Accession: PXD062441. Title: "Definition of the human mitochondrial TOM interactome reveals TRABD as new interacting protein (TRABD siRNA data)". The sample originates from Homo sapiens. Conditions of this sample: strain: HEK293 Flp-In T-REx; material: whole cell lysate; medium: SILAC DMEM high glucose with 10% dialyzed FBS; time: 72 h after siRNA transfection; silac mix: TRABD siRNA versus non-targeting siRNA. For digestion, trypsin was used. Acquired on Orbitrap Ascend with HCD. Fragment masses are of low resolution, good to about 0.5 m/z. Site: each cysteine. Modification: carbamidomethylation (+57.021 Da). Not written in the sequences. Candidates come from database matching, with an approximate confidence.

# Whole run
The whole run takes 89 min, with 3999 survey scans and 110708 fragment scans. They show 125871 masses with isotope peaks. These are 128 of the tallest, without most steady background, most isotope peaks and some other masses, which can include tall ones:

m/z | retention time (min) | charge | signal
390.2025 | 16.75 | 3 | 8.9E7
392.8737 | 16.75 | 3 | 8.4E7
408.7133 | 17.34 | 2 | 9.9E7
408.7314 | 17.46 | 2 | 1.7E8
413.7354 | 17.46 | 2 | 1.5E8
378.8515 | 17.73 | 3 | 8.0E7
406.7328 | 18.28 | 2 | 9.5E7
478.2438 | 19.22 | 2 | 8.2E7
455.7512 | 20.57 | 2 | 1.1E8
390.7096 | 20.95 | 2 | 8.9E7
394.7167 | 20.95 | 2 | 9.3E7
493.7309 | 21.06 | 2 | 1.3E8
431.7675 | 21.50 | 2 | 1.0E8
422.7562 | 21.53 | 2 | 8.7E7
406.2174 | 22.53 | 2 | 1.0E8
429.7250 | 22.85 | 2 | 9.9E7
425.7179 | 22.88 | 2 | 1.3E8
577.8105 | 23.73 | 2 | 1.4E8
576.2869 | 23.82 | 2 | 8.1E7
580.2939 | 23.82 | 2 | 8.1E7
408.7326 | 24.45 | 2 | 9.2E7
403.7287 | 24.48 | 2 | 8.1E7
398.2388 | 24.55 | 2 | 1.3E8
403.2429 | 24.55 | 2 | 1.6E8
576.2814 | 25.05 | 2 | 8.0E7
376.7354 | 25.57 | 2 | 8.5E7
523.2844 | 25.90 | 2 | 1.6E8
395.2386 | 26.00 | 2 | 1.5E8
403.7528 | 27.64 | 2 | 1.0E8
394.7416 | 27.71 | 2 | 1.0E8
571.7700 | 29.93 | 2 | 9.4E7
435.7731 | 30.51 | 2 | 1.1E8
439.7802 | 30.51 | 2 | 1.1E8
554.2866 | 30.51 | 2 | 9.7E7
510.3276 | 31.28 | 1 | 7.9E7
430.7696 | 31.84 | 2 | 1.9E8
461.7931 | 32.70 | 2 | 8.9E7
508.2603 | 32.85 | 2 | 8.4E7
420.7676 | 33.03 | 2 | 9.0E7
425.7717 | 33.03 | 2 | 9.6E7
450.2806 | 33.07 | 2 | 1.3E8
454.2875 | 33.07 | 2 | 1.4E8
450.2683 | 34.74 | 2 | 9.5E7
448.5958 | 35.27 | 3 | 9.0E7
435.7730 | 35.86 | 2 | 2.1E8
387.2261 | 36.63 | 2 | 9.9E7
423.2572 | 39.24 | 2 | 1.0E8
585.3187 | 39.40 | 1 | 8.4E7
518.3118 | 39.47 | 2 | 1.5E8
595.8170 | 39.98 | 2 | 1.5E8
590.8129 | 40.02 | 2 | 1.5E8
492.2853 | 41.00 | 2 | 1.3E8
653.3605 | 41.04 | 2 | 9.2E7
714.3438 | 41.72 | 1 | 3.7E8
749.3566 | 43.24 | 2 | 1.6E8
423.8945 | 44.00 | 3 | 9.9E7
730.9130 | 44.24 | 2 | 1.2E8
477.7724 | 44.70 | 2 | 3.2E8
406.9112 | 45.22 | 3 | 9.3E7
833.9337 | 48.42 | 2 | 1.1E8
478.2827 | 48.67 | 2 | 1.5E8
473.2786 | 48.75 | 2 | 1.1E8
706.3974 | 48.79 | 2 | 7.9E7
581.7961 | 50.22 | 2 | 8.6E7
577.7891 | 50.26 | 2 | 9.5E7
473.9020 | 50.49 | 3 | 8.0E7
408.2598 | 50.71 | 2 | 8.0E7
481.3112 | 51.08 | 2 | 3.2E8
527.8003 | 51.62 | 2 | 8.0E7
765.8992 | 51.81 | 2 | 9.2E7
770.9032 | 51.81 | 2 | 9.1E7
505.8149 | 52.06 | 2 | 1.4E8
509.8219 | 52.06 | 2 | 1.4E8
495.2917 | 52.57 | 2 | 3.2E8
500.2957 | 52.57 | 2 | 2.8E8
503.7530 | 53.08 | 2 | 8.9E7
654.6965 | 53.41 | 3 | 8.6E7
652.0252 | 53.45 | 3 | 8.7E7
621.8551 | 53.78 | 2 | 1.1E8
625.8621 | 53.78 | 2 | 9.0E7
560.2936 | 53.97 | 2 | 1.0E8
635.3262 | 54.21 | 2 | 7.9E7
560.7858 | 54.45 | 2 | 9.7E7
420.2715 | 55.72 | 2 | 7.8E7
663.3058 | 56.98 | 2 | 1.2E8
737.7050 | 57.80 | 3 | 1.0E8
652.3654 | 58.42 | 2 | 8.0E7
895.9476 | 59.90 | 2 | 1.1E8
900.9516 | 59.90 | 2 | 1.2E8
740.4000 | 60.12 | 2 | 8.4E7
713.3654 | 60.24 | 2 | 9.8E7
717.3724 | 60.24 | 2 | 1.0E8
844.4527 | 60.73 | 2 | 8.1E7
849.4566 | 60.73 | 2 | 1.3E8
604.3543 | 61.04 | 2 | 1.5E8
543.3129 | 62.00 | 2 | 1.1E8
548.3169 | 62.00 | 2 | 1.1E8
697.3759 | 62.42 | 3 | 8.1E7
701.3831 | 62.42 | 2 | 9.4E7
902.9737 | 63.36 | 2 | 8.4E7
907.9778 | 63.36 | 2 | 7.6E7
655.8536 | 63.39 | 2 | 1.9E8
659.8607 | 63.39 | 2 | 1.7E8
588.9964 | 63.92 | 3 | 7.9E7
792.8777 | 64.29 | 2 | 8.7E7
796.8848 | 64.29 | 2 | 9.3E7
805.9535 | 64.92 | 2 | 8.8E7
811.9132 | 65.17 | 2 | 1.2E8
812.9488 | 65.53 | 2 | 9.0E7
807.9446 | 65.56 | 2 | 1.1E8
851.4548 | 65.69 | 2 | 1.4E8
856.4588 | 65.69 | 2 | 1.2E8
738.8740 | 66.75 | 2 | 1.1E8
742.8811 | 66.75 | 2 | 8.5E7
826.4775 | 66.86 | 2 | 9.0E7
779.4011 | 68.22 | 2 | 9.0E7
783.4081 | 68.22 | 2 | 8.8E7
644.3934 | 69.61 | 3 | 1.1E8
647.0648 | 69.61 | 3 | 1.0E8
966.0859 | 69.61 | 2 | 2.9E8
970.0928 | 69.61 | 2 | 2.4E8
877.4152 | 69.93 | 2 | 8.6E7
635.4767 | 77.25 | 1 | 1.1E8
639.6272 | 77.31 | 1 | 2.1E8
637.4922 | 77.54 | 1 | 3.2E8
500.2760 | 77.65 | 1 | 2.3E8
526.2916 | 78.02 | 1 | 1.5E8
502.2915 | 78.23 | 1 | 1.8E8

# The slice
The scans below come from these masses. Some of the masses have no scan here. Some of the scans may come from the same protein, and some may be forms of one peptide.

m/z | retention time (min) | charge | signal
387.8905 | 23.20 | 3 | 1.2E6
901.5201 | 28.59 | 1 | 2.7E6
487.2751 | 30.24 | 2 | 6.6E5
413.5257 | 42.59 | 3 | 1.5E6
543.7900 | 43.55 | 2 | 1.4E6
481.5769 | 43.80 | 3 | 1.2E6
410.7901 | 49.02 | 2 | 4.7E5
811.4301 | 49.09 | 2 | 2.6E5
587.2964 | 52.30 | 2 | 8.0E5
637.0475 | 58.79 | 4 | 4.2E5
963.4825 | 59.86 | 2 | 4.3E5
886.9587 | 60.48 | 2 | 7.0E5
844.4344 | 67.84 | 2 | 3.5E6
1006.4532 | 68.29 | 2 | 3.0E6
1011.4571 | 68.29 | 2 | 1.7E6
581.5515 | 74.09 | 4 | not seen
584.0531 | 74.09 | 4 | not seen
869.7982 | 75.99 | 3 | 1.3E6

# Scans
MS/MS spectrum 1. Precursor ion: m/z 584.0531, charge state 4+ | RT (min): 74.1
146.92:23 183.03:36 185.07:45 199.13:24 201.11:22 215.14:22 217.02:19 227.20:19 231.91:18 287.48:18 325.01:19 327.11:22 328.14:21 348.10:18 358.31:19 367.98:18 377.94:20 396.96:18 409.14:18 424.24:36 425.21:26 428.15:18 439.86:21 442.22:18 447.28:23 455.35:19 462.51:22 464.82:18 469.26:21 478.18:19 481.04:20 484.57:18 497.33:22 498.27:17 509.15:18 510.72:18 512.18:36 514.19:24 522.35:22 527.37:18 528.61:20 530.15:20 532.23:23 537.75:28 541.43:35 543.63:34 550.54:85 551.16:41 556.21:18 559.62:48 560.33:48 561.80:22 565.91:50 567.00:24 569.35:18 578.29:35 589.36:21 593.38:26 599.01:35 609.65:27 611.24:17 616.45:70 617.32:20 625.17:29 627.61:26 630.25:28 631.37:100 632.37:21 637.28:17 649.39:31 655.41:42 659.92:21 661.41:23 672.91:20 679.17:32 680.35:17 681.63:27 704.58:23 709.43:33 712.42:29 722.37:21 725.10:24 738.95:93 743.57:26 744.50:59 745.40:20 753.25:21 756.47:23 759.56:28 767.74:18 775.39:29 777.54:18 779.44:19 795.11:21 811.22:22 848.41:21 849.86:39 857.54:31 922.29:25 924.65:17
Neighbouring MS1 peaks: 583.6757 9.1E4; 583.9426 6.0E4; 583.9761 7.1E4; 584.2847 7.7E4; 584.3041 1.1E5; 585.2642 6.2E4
First choice: TSGHDHPDVATMLNILALVYR[Label:13C(6)15N(4)] [0.99]
Protein: Kinesin light chain 1 (KLC1, Q07866) (or a close relative)
Labelled peaks: y1 (185.07), y2 (348.10), y3 (447.28), y4 (560.33), y5 (631.37), y6 (744.50), y7 (857.54), y15^2 (849.86), b8^2 (424.24), b11^2 (559.62), b14^2 (738.95), b12-18^2 (616.45), y5 isotope (632.37), y6 isotope (745.40)

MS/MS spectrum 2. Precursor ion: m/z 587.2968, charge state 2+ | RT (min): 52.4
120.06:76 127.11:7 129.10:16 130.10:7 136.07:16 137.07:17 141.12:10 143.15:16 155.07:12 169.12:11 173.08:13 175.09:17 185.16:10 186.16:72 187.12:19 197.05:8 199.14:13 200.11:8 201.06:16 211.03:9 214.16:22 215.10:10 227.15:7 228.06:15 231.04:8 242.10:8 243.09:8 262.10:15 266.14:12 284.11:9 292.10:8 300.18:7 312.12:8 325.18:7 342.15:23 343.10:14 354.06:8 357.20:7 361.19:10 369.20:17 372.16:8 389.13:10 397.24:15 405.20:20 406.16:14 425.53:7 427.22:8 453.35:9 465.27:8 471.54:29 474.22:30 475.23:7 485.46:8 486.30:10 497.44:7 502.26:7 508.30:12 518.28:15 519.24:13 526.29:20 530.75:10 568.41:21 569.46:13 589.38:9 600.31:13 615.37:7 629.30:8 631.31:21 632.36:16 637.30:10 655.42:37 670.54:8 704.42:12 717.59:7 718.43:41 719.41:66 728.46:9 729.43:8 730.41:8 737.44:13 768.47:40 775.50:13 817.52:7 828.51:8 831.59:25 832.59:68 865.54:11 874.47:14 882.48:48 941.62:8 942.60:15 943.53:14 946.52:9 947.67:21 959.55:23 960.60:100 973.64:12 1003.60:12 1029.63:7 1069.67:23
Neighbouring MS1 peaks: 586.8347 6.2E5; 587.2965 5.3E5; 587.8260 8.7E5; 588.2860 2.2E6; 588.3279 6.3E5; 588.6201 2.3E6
First choice: SGFNLEELEK[Label:13C(6)15N(2)] [0.99]
Protein: Guanine nucleotide-binding protein-like 3 (GNL3, Q9BVP2)
Labelled peaks: y1 (155.07), y2 (284.11), y3 (397.24), y4 (526.29), y5 (655.42), y6 (768.47), y7 (882.48), y8 (1029.63), b3 (292.10), y1-18 (137.07), y2-18 (266.14), y4-18 (508.30), b2-18 (127.11), b4-17 (389.13), b5-17 (502.26), b6-17 (631.31), imm. F (120.06)

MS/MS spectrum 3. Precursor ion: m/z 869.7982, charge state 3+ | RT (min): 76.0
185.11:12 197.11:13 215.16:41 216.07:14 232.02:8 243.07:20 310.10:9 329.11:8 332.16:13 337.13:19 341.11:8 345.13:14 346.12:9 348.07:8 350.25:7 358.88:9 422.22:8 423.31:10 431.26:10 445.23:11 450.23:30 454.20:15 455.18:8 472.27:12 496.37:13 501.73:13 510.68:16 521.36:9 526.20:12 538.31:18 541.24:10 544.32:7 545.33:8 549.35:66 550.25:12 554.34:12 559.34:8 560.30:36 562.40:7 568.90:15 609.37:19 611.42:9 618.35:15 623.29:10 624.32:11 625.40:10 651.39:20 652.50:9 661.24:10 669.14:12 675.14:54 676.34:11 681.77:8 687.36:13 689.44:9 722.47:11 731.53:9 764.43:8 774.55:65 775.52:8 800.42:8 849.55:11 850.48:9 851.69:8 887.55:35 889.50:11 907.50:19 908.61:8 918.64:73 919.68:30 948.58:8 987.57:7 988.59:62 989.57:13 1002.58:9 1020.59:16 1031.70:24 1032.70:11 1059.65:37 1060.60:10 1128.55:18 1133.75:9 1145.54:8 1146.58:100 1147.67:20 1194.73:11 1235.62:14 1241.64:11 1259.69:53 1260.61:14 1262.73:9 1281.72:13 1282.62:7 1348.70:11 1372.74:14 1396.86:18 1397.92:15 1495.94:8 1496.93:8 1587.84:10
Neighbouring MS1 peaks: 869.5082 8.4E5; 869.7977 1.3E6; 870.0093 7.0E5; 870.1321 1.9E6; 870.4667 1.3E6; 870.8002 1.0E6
First choice: AQHIVPCTISQLLSATLVDEVFR[Label:13C(6)15N(4)] [0.99]
Protein: Replication protein A 32 kDa subunit (RPA2, P15927)
Labelled peaks: y1 (185.11), y2 (332.16), y3 (431.26), y4 (560.30), y6 (774.55), y7 (887.55), y8 (988.59), y9 (1059.65), y10 (1146.58), y11 (1259.69), y12 (1372.74), y14 (1587.84), b3 (337.13), b4 (450.23), b5 (549.35), b8 (907.50), b8^2 (454.20), b9 (1020.59), b10^2 (554.34), b11 (1235.62), b12 (1348.70), b12^2 (675.14), b13^2 (731.53), b8-18 (889.50), b9-18 (1002.58), b11-18^2 (609.37), b13-18^2 (722.47), a4 (422.22), a5 (521.36), b11^2 or a6 (618.35), b5 isotope (550.25), y6 isotope (775.52), y8 isotope (989.57), y9 isotope (1060.60), y10 isotope (1147.67), y11 isotope (1260.61)

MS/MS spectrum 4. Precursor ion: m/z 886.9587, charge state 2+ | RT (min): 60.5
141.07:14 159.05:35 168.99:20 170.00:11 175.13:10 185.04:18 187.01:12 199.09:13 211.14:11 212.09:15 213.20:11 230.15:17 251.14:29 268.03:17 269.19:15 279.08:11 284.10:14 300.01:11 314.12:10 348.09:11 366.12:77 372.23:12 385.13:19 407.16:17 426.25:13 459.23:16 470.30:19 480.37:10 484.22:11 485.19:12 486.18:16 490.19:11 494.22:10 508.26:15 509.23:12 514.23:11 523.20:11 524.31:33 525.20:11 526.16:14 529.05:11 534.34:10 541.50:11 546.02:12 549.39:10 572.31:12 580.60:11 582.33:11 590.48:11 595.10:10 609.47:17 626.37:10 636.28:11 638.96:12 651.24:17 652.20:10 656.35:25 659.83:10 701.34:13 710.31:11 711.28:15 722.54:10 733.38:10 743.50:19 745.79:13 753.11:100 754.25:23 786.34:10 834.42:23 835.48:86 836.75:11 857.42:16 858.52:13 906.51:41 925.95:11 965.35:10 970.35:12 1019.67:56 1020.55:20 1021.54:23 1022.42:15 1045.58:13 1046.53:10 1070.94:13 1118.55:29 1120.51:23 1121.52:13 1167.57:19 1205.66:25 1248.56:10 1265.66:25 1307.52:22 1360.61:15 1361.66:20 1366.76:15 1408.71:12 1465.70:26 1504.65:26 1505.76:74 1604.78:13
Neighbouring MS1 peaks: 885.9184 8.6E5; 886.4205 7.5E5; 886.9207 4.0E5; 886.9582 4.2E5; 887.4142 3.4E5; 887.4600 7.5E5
First choice: FMQTFVLAPEGSVPNK[Label:13C(6)15N(2)] [0.99]
Protein: Ras GTPase-activating protein-binding protein 2 (G3BP2, Q9UN86)
Labelled peaks: y3 (366.12), y6 (609.47), y8 (835.48), y9 (906.51), y10 (1019.67), y11 (1118.55), y12 (1265.66), y13 (1366.76), b2 (279.08), b3 (407.16), b4 (508.26), b14 (1504.65), y3-18 (348.09), b4-18 (490.19), a2 or y2-18 (251.14), y10 isotope (1020.55)

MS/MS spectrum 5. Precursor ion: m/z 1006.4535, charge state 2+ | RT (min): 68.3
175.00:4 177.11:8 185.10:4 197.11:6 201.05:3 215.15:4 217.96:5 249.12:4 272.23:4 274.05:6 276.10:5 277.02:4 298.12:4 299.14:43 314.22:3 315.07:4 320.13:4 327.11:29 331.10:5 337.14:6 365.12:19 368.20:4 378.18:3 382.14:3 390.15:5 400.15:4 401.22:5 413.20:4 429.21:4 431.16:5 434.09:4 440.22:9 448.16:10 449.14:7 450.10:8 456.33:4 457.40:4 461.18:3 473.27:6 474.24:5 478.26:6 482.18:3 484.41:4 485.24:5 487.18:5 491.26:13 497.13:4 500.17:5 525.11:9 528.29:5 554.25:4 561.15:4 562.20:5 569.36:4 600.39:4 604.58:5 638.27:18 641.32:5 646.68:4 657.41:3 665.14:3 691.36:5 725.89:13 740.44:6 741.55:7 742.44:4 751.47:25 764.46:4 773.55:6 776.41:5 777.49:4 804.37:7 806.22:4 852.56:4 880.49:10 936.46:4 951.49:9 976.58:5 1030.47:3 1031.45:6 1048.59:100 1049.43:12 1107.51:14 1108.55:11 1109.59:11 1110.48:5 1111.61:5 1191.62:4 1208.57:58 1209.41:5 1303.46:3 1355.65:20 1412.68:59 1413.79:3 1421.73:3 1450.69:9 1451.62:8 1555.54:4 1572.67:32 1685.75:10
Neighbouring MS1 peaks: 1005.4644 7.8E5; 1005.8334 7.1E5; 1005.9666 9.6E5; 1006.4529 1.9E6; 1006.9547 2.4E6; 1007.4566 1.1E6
First choice: YYLCGFCPAELFTNTR [0.99]
Protein: Luc7-like protein 3 (LUC7L3, O95232)
Labelled peaks: y1 (175.00), y2 (276.10), y3 (390.15), y4 (491.26), y5 (638.27), y6 (751.47), y7 (880.49), y8 (951.49), y9 (1048.59), y9^2 (525.11), y10 (1208.57), y11 (1355.65), y12 (1412.68), y13 (1572.67), y14 (1685.75), b2 (327.11), b3 (440.22), b4 (600.39), b5 (657.41), b6 (804.37), y4-18 (473.27), y9-18 (1030.47), y9-17 (1031.45), y10-17 (1191.62), a2 (299.14), a6 (776.41), a7 (936.46), y9 isotope (1049.43), y10 isotope (1209.41), y12 isotope (1413.79)

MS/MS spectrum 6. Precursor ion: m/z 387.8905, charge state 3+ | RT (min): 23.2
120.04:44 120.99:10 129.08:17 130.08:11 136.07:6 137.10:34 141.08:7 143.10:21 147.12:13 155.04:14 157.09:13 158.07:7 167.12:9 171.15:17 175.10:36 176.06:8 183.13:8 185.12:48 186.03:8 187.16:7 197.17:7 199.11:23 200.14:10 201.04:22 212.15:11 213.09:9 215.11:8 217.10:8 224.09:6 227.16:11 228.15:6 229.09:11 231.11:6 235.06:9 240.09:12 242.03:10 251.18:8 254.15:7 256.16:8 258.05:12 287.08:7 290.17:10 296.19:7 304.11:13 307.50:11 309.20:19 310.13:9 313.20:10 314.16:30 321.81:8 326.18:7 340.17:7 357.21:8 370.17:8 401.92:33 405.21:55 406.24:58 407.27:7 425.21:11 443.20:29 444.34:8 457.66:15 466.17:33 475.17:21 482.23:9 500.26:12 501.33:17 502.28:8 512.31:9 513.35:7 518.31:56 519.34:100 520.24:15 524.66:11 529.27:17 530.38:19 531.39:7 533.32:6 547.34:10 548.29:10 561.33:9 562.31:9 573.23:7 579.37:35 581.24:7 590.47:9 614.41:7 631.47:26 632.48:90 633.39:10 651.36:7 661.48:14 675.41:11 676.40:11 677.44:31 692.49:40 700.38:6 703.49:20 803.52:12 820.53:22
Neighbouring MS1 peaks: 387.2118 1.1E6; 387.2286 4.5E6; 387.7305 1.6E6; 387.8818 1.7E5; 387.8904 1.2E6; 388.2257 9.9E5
First choice: LVEQLK[Label:13C(6)15N(2)]EER[Label:13C(6)15N(4)] [0.99]
Protein: Luc7-like protein 3 (LUC7L3, O95232)
Labelled peaks: y1 (185.12), y2 (314.16), y3 (443.20), y4 (579.37), y4^2 (290.17), y5 (692.49), y6 (820.53), y1-18 (167.12), y2-18 (296.19), y3-18 or b7^2 (425.21), y3 isotope (444.34)

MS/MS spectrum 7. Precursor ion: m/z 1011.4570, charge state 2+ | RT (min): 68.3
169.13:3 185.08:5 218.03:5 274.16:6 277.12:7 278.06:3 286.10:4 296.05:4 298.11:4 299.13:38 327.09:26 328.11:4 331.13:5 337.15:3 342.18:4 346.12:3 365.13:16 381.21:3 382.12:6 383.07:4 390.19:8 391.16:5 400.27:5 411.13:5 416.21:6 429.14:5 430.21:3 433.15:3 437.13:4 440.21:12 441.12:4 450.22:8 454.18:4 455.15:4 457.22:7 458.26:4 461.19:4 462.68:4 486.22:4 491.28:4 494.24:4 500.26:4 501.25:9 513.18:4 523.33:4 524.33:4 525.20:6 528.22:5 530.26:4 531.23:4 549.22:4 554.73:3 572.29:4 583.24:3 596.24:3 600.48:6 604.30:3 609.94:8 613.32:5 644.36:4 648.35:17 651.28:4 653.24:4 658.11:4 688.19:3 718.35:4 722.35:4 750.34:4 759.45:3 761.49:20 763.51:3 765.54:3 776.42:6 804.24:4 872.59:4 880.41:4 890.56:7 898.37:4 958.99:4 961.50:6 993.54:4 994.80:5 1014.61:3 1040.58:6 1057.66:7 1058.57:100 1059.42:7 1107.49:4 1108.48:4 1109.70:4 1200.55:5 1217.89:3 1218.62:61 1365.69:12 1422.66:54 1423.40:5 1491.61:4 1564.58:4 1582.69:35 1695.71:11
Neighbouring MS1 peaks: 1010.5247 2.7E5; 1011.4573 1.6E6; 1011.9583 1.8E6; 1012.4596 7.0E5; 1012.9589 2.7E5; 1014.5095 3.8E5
Against scan 5, this peptide measures about 10.01 Da heavier. Shared peaks include that scan's b2 and b3. Moved by the same mass: that scan's y1 to 185.08, y2 to 286.10, y3 to 400.27, y4 to 501.25, y5 to 648.35.
First choice: YYLCGFCPAELFTNTR[Label:13C(6)15N(4)] [0.99]
Protein: Luc7-like protein 3 (LUC7L3, O95232)
Labelled peaks: y1 (185.08), y2 (286.10), y3 (400.27), y4 (501.25), y5 (648.35), y6 (761.49), y7 (890.56), y8 (961.50), y9 (1058.57), y10 (1218.62), y11 (1365.69), y12 (1422.66), y13 (1582.69), y14 (1695.71), b2 (327.09), b3 (440.21), y3-18 (382.12), y9-18 (1040.58), y10-18 (1200.55), a2 (299.13), a4 (572.29), a6 (776.42), b3 isotope (441.12), y9 isotope (1059.42)

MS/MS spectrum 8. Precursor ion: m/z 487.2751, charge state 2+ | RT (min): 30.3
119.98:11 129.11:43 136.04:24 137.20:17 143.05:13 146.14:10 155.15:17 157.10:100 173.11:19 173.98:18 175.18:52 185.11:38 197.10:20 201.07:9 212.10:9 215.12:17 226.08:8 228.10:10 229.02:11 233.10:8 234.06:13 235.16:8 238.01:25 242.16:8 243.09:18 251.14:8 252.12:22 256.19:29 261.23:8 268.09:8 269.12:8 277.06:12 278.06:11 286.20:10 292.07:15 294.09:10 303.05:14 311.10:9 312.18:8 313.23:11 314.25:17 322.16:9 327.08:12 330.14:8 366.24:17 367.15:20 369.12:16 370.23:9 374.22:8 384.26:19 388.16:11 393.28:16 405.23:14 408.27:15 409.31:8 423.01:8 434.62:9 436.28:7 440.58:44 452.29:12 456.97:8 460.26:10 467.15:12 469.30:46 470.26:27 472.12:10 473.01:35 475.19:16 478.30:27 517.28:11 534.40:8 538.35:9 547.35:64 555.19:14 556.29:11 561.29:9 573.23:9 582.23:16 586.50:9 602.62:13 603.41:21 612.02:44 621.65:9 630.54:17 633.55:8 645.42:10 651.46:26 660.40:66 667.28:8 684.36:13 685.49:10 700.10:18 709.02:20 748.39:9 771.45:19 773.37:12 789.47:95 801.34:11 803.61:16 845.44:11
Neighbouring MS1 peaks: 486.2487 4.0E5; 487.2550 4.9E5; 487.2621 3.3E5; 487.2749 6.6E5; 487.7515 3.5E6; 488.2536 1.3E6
First choice: ALEIYQTK[Label:13C(6)15N(2)] [0.99]
Protein: Kinesin light chain 1 (KLC1, Q07866)
Labelled peaks: y1 (155.15), y2 (256.19), y3 (384.26), y4 (547.35), y5 (660.40), y6 (789.47), b2 (185.11), b3 (314.25), y3-18 (366.24), y6-18 (771.45), a2 (157.10), a3 (286.20), parent-18^2 (478.30), imm. Y (136.04)

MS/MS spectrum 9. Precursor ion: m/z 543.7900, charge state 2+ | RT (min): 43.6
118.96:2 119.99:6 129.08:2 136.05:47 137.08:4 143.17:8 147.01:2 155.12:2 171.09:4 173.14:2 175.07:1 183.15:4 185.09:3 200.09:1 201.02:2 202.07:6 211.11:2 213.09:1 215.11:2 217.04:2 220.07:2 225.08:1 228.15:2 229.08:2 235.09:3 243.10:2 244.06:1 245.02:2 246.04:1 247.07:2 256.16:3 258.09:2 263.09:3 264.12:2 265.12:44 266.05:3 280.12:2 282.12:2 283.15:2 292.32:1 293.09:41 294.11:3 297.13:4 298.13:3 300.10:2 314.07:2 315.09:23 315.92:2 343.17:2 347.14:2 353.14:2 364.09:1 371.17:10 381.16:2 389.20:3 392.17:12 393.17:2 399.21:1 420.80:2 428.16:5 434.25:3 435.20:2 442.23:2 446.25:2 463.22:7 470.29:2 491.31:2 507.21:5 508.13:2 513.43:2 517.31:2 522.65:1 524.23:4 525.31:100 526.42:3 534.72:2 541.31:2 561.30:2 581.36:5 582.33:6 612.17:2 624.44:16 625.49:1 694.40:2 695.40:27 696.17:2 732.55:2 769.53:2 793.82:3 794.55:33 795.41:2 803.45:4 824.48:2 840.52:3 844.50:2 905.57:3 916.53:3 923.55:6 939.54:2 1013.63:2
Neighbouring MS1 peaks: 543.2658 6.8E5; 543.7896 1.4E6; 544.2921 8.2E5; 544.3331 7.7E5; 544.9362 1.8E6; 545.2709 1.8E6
First choice: YEVAVPLCK[Label:13C(6)15N(2)] [0.99]
Protein: Kinesin light chain 1 (KLC1, Q07866) (or a close relative)
Labelled peaks: y2 (315.09), y3 (428.16), y4 (525.31), y5 (624.44), y6 (695.40), y7 (794.55), y8 (923.55), b2 (293.09), b3 (392.17), b4 (463.22), y2-18 (297.13), y8-18 (905.57), a2 (265.12), b3 isotope (393.17), y4 isotope (526.42), y5 isotope (625.49), y7 isotope (795.41)

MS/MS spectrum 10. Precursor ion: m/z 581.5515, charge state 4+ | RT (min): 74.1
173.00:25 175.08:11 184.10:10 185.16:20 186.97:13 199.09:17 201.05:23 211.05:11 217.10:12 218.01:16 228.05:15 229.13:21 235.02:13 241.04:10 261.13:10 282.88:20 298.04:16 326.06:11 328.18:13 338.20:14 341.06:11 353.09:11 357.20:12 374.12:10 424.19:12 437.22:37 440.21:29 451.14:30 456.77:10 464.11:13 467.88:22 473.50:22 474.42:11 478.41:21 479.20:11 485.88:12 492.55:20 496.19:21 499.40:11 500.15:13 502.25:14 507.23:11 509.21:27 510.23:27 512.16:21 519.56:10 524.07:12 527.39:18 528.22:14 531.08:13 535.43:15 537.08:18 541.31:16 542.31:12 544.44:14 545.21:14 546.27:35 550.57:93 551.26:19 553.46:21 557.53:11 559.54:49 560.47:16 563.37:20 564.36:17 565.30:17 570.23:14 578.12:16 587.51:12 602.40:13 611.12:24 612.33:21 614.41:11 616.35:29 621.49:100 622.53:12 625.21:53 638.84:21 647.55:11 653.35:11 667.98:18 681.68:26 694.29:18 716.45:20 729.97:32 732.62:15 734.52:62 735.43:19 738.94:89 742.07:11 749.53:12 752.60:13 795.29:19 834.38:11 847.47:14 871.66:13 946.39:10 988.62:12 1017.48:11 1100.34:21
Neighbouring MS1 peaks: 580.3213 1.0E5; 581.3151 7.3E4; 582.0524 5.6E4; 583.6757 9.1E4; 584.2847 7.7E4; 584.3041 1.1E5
Relative to scan 1, this peptide measures about 10.01 Da lighter. The peaks in common include that scan's b11^2. Shifted by that mass: that scan's y1 to 175.08, y2 to 338.20, y3 to 437.22, y4 to 550.57, y5 to 621.49.
First choice: TSGHDHPDVATMLNILALVYR [0.99]
Protein: Kinesin light chain 1 (KLC1, Q07866) (or a close relative)
Labelled peaks: y1 (175.08), y2 (338.20), y3 (437.22), y4 (550.57), y5 (621.49), y6 (734.52), b9 (946.39), b10 (1017.48), b11^2 (559.54), b12^2 (625.21), b14-18^2 or y13-18^2 (729.97), b14^2 or y13^2 (738.94), b8 or y7 (847.47), y5 isotope (622.53), y6 isotope (735.43)

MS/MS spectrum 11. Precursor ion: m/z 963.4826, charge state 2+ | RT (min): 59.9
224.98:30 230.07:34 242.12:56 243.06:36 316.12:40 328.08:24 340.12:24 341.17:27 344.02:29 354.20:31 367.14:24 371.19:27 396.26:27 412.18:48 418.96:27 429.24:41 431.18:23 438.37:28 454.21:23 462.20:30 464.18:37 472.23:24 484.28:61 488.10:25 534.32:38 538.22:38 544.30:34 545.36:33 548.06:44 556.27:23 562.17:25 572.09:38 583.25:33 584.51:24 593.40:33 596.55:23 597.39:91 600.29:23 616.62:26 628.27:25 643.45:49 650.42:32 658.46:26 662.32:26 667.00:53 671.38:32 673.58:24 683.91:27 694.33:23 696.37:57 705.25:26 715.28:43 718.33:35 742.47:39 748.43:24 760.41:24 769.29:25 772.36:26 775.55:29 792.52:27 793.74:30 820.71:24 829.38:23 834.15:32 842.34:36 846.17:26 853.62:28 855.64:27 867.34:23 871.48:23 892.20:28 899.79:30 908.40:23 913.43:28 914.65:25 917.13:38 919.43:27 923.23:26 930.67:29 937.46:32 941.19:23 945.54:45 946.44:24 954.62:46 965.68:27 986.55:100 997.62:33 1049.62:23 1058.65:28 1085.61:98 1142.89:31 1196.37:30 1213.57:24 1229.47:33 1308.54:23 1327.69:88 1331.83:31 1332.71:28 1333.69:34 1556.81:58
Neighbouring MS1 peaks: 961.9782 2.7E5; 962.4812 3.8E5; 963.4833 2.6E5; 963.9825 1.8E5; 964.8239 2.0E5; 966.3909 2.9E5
First choice: LQQTQNQVDEVVDIMR[Label:13C(6)15N(4)] [0.99]
Protein: Vesicle-associated membrane protein 3 (VAMP3, Q15836)
Labelled peaks: y2 (316.12), y3 (429.24), y4 (544.30), y5 (643.45), y6 (742.47), y7 (871.48), y8 (986.55), y9 (1085.61), y10 (1213.57), y11 (1327.69), y13 (1556.81), b2 (242.12), b4-17 (454.21), b6-17 (696.37), parent-18^2 (954.62)

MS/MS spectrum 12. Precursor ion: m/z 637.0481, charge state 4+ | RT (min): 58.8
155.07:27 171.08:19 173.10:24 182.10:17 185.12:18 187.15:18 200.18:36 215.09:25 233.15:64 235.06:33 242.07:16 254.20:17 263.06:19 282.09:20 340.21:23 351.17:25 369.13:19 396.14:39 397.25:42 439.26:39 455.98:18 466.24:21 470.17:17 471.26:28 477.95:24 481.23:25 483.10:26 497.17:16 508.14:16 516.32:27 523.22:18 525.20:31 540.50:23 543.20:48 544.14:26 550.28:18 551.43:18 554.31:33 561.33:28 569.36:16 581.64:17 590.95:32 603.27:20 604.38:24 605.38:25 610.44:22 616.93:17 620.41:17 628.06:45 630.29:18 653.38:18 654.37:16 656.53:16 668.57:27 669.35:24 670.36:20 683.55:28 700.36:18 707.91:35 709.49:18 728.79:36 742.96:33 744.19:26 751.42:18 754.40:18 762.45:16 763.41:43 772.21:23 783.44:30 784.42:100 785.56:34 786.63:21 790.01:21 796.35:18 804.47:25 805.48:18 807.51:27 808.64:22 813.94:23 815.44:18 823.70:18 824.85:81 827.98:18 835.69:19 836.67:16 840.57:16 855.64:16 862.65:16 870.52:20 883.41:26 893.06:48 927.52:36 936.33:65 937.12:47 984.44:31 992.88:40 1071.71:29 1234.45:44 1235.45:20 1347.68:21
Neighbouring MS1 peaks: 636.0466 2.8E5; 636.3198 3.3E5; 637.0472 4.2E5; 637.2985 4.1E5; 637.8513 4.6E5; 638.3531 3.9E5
First choice: QAVDFLSNEGHIYSTVDDDHFK[Label:13C(6)15N(2)] [0.99]
Protein: Replication protein A 32 kDa subunit (RPA2, P15927)
Labelled peaks: y1 (155.07), y3 (439.26), y4 (554.31), y5 (669.35), y6 (784.42), y7 (883.41), y8 (984.44), y10 (1234.45), y11 (1347.68), y12^2 (742.96), y15^2 (893.06), y16^2 (936.33), y17^2 (992.88), b2 (200.18), b5 (561.33), b12^2 (656.53), b2-18 (182.10), b11-18^2 (590.95), y6 isotope (785.56), y10 isotope (1235.45)

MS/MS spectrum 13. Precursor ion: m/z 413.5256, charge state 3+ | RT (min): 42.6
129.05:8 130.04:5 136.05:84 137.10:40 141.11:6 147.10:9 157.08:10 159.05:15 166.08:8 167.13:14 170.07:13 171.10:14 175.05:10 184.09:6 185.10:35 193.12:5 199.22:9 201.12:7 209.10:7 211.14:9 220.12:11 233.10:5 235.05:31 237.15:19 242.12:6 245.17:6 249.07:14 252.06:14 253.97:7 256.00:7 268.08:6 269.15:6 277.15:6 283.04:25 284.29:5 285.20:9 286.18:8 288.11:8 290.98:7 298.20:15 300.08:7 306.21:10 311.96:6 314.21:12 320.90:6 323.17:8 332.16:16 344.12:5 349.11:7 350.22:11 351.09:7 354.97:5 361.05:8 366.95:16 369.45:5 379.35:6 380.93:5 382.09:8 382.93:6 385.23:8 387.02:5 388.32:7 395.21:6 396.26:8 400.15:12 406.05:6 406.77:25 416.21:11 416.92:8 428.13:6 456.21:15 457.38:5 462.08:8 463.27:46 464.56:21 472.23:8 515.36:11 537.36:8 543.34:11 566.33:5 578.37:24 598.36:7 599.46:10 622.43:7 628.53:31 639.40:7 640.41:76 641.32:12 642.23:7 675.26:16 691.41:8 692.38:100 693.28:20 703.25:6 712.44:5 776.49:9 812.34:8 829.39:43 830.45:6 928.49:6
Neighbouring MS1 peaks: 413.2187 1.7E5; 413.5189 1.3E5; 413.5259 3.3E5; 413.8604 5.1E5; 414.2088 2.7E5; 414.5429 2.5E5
First choice: FYVHNDMFR[Label:13C(6)15N(4)] [0.99]
Protein: Ras GTPase-activating protein-binding protein 2 (G3BP2, Q9UN86)
Labelled peaks: y1 (185.10), y2 (332.16), y3 (463.27), y4 (578.37), y5 (692.38), y6 (829.39), y7 (928.49), b6 (776.49), y2-18 (314.21), imm. Y (136.05), y5 isotope (693.28), y6 isotope (830.45)

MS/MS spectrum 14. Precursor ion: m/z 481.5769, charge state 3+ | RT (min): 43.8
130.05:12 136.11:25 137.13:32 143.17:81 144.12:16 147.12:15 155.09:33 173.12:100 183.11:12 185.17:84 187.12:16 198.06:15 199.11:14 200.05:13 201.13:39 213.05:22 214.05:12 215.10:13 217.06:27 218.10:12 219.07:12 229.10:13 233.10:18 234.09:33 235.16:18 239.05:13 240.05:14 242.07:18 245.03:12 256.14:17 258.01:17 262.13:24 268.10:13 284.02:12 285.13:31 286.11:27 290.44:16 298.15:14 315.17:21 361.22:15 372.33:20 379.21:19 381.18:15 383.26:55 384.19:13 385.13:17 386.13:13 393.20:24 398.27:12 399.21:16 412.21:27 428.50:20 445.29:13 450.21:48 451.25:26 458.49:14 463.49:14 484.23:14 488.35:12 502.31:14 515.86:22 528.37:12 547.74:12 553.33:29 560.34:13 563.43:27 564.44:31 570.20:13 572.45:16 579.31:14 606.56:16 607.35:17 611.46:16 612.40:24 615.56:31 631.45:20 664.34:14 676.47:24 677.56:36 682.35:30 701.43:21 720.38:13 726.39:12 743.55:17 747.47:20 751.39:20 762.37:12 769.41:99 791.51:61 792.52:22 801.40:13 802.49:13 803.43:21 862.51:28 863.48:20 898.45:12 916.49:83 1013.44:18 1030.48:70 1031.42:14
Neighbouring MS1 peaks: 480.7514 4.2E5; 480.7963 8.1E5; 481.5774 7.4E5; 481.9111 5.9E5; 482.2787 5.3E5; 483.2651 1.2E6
First choice: VLSLNFSECHTK[Label:13C(6)15N(2)] [0.99]
Protein: Ras GTPase-activating protein-binding protein 2 (G3BP2, Q9UN86)
Labelled peaks: y1 (155.09), y2 (256.14), y3 (393.20), y4 (553.33), y5 (682.35), y6 (769.41), y6^2 (385.13), y7 (916.49), y8 (1030.48), y8^2 (515.86), y9^2 (572.45), y1-18 (137.13), y5-18 (664.34), a2 (185.17), y8 isotope (1031.42)

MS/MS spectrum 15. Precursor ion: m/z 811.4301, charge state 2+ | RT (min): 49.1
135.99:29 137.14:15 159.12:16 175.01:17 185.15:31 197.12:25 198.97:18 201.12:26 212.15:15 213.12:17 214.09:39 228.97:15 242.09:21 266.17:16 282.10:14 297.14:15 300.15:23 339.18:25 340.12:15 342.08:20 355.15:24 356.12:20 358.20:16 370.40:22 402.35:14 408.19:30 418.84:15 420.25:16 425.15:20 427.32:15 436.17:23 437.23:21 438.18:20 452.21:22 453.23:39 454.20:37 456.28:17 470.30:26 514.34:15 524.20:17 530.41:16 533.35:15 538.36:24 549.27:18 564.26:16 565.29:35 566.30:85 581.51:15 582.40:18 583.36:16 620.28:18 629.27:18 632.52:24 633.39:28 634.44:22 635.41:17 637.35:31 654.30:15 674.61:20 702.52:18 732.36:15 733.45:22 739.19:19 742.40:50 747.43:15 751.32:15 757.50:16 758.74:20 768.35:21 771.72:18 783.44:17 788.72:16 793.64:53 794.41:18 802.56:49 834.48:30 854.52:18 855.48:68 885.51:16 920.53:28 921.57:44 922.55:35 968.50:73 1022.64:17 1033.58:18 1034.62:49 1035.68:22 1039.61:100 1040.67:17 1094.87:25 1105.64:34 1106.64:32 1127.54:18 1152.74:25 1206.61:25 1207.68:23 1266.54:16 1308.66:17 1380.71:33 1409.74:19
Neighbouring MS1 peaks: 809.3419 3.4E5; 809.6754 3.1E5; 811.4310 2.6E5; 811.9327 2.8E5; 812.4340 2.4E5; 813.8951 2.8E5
First choice: QLNNLALLCQNQGK[Label:13C(6)15N(2)] [0.99]
Protein: Kinesin light chain 1 (KLC1, Q07866) (or a close relative)
Labelled peaks: y2 (212.15), y5 (582.40), y6 (742.40), y7 (855.48), y8 (968.50), y9 (1039.61), y10 (1152.74), y12 (1380.71), y13^2 (747.43), b2 (242.09), b4 (470.30), b5 (583.36), b6 (654.30), b3-17 (339.18), b4-18 (452.21), b4-17 (453.23), b5-17 (566.30), b6-17 (637.35), b9-18 (1022.64), a2 (214.09), b5-18 or y5-17 (565.29), parent-18^2 (802.56)

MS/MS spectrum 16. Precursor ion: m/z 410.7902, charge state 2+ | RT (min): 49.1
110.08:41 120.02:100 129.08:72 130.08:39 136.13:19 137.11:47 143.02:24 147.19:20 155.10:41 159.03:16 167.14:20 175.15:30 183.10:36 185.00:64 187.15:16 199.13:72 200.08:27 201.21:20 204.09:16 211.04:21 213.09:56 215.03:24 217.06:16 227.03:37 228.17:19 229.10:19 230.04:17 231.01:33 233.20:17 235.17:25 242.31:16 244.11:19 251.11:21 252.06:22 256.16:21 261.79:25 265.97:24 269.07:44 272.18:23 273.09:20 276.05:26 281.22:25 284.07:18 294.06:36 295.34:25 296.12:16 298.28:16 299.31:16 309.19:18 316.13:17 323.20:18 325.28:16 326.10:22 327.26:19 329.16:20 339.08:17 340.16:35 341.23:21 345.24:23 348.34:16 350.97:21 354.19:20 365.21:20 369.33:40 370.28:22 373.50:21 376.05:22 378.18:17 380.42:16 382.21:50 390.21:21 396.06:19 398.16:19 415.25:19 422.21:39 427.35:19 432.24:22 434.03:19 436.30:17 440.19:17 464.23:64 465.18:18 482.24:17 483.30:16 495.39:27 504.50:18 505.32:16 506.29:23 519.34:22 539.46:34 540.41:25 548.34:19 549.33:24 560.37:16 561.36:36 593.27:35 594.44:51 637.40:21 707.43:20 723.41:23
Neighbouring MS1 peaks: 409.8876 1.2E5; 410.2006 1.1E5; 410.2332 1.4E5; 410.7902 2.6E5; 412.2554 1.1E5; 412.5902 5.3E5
First choice: LVLILNK[Label:13C(6)15N(2)] [0.90]
Protein: Guanine nucleotide-binding protein-like 3 (GNL3, Q9BVP2) (or a close relative)
Labelled peaks: y1 (155.10), y2 (269.07), y3 (382.21), y4 (495.39), y6 (707.43), b2 (213.09), b3 (326.10), y1-18 (137.11), a2 (185.00), a3 (298.28)

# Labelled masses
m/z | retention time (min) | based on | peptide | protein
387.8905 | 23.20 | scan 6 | LVEQLK[Label:13C(6)15N(2)]EER[Label:13C(6)15N(4)] | LUC7L3
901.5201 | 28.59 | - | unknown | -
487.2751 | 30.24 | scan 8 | ALEIYQTK[Label:13C(6)15N(2)] | KLC1
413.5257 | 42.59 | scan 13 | FYVHNDMFR[Label:13C(6)15N(4)] | G3BP2
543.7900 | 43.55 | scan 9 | YEVAVPLCK[Label:13C(6)15N(2)] | KLC1 (or a close relative)
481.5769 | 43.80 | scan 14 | VLSLNFSECHTK[Label:13C(6)15N(2)] | G3BP2
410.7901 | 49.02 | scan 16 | LVLILNK[Label:13C(6)15N(2)] | GNL3 (or a close relative)
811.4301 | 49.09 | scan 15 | QLNNLALLCQNQGK[Label:13C(6)15N(2)] | KLC1 (or a close relative)
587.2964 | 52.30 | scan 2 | SGFNLEELEK[Label:13C(6)15N(2)] | GNL3
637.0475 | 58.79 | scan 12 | QAVDFLSNEGHIYSTVDDDHFK[Label:13C(6)15N(2)] | RPA2
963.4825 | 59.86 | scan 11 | LQQTQNQVDEVVDIMR[Label:13C(6)15N(4)] | VAMP3
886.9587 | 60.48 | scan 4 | FMQTFVLAPEGSVPNK[Label:13C(6)15N(2)] | G3BP2
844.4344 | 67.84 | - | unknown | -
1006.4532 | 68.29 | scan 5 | YYLCGFCPAELFTNTR | LUC7L3
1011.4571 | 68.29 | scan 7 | YYLCGFCPAELFTNTR[Label:13C(6)15N(4)] | LUC7L3
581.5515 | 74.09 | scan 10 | TSGHDHPDVATMLNILALVYR | KLC1 (or a close relative)
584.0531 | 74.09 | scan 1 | TSGHDHPDVATMLNILALVYR[Label:13C(6)15N(4)] | KLC1 (or a close relative)
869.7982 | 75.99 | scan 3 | AQHIVPCTISQLLSATLVDEVFR[Label:13C(6)15N(4)] | RPA2

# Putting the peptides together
- Scans 1, 8, 9, 10 and 15: 4 peptides of Kinesin light chain 1 (KLC1, Q07866). These scans cover residues 229-237, 246-266, 341-354 and 365-372 of its 573 residues. 3 of the peptides could also come from a close relative.
- Scans 2 and 16: 2 peptides of Guanine nucleotide-binding protein-like 3 (GNL3, Q9BVP2). These scans cover residues 173-179 and 425-434 of its 549 residues. 1 of the peptides could also come from a close relative.
- Scans 3 and 12: 2 peptides of Replication protein A 32 kDa subunit (RPA2, P15927). These scans cover residues 43-65 and 244-265 of its 270 residues.
- Scans 4, 13 and 14: 3 peptides of Ras GTPase-activating protein-binding protein 2 (G3BP2, Q9UN86). These scans cover residues 65-76 and 108-132 of its 482 residues.
- Scans 5, 6 and 7: 2 peptides of Luc7-like protein 3 (LUC7L3, O95232). These scans cover residues 37-52 and 161-169 of its 432 residues.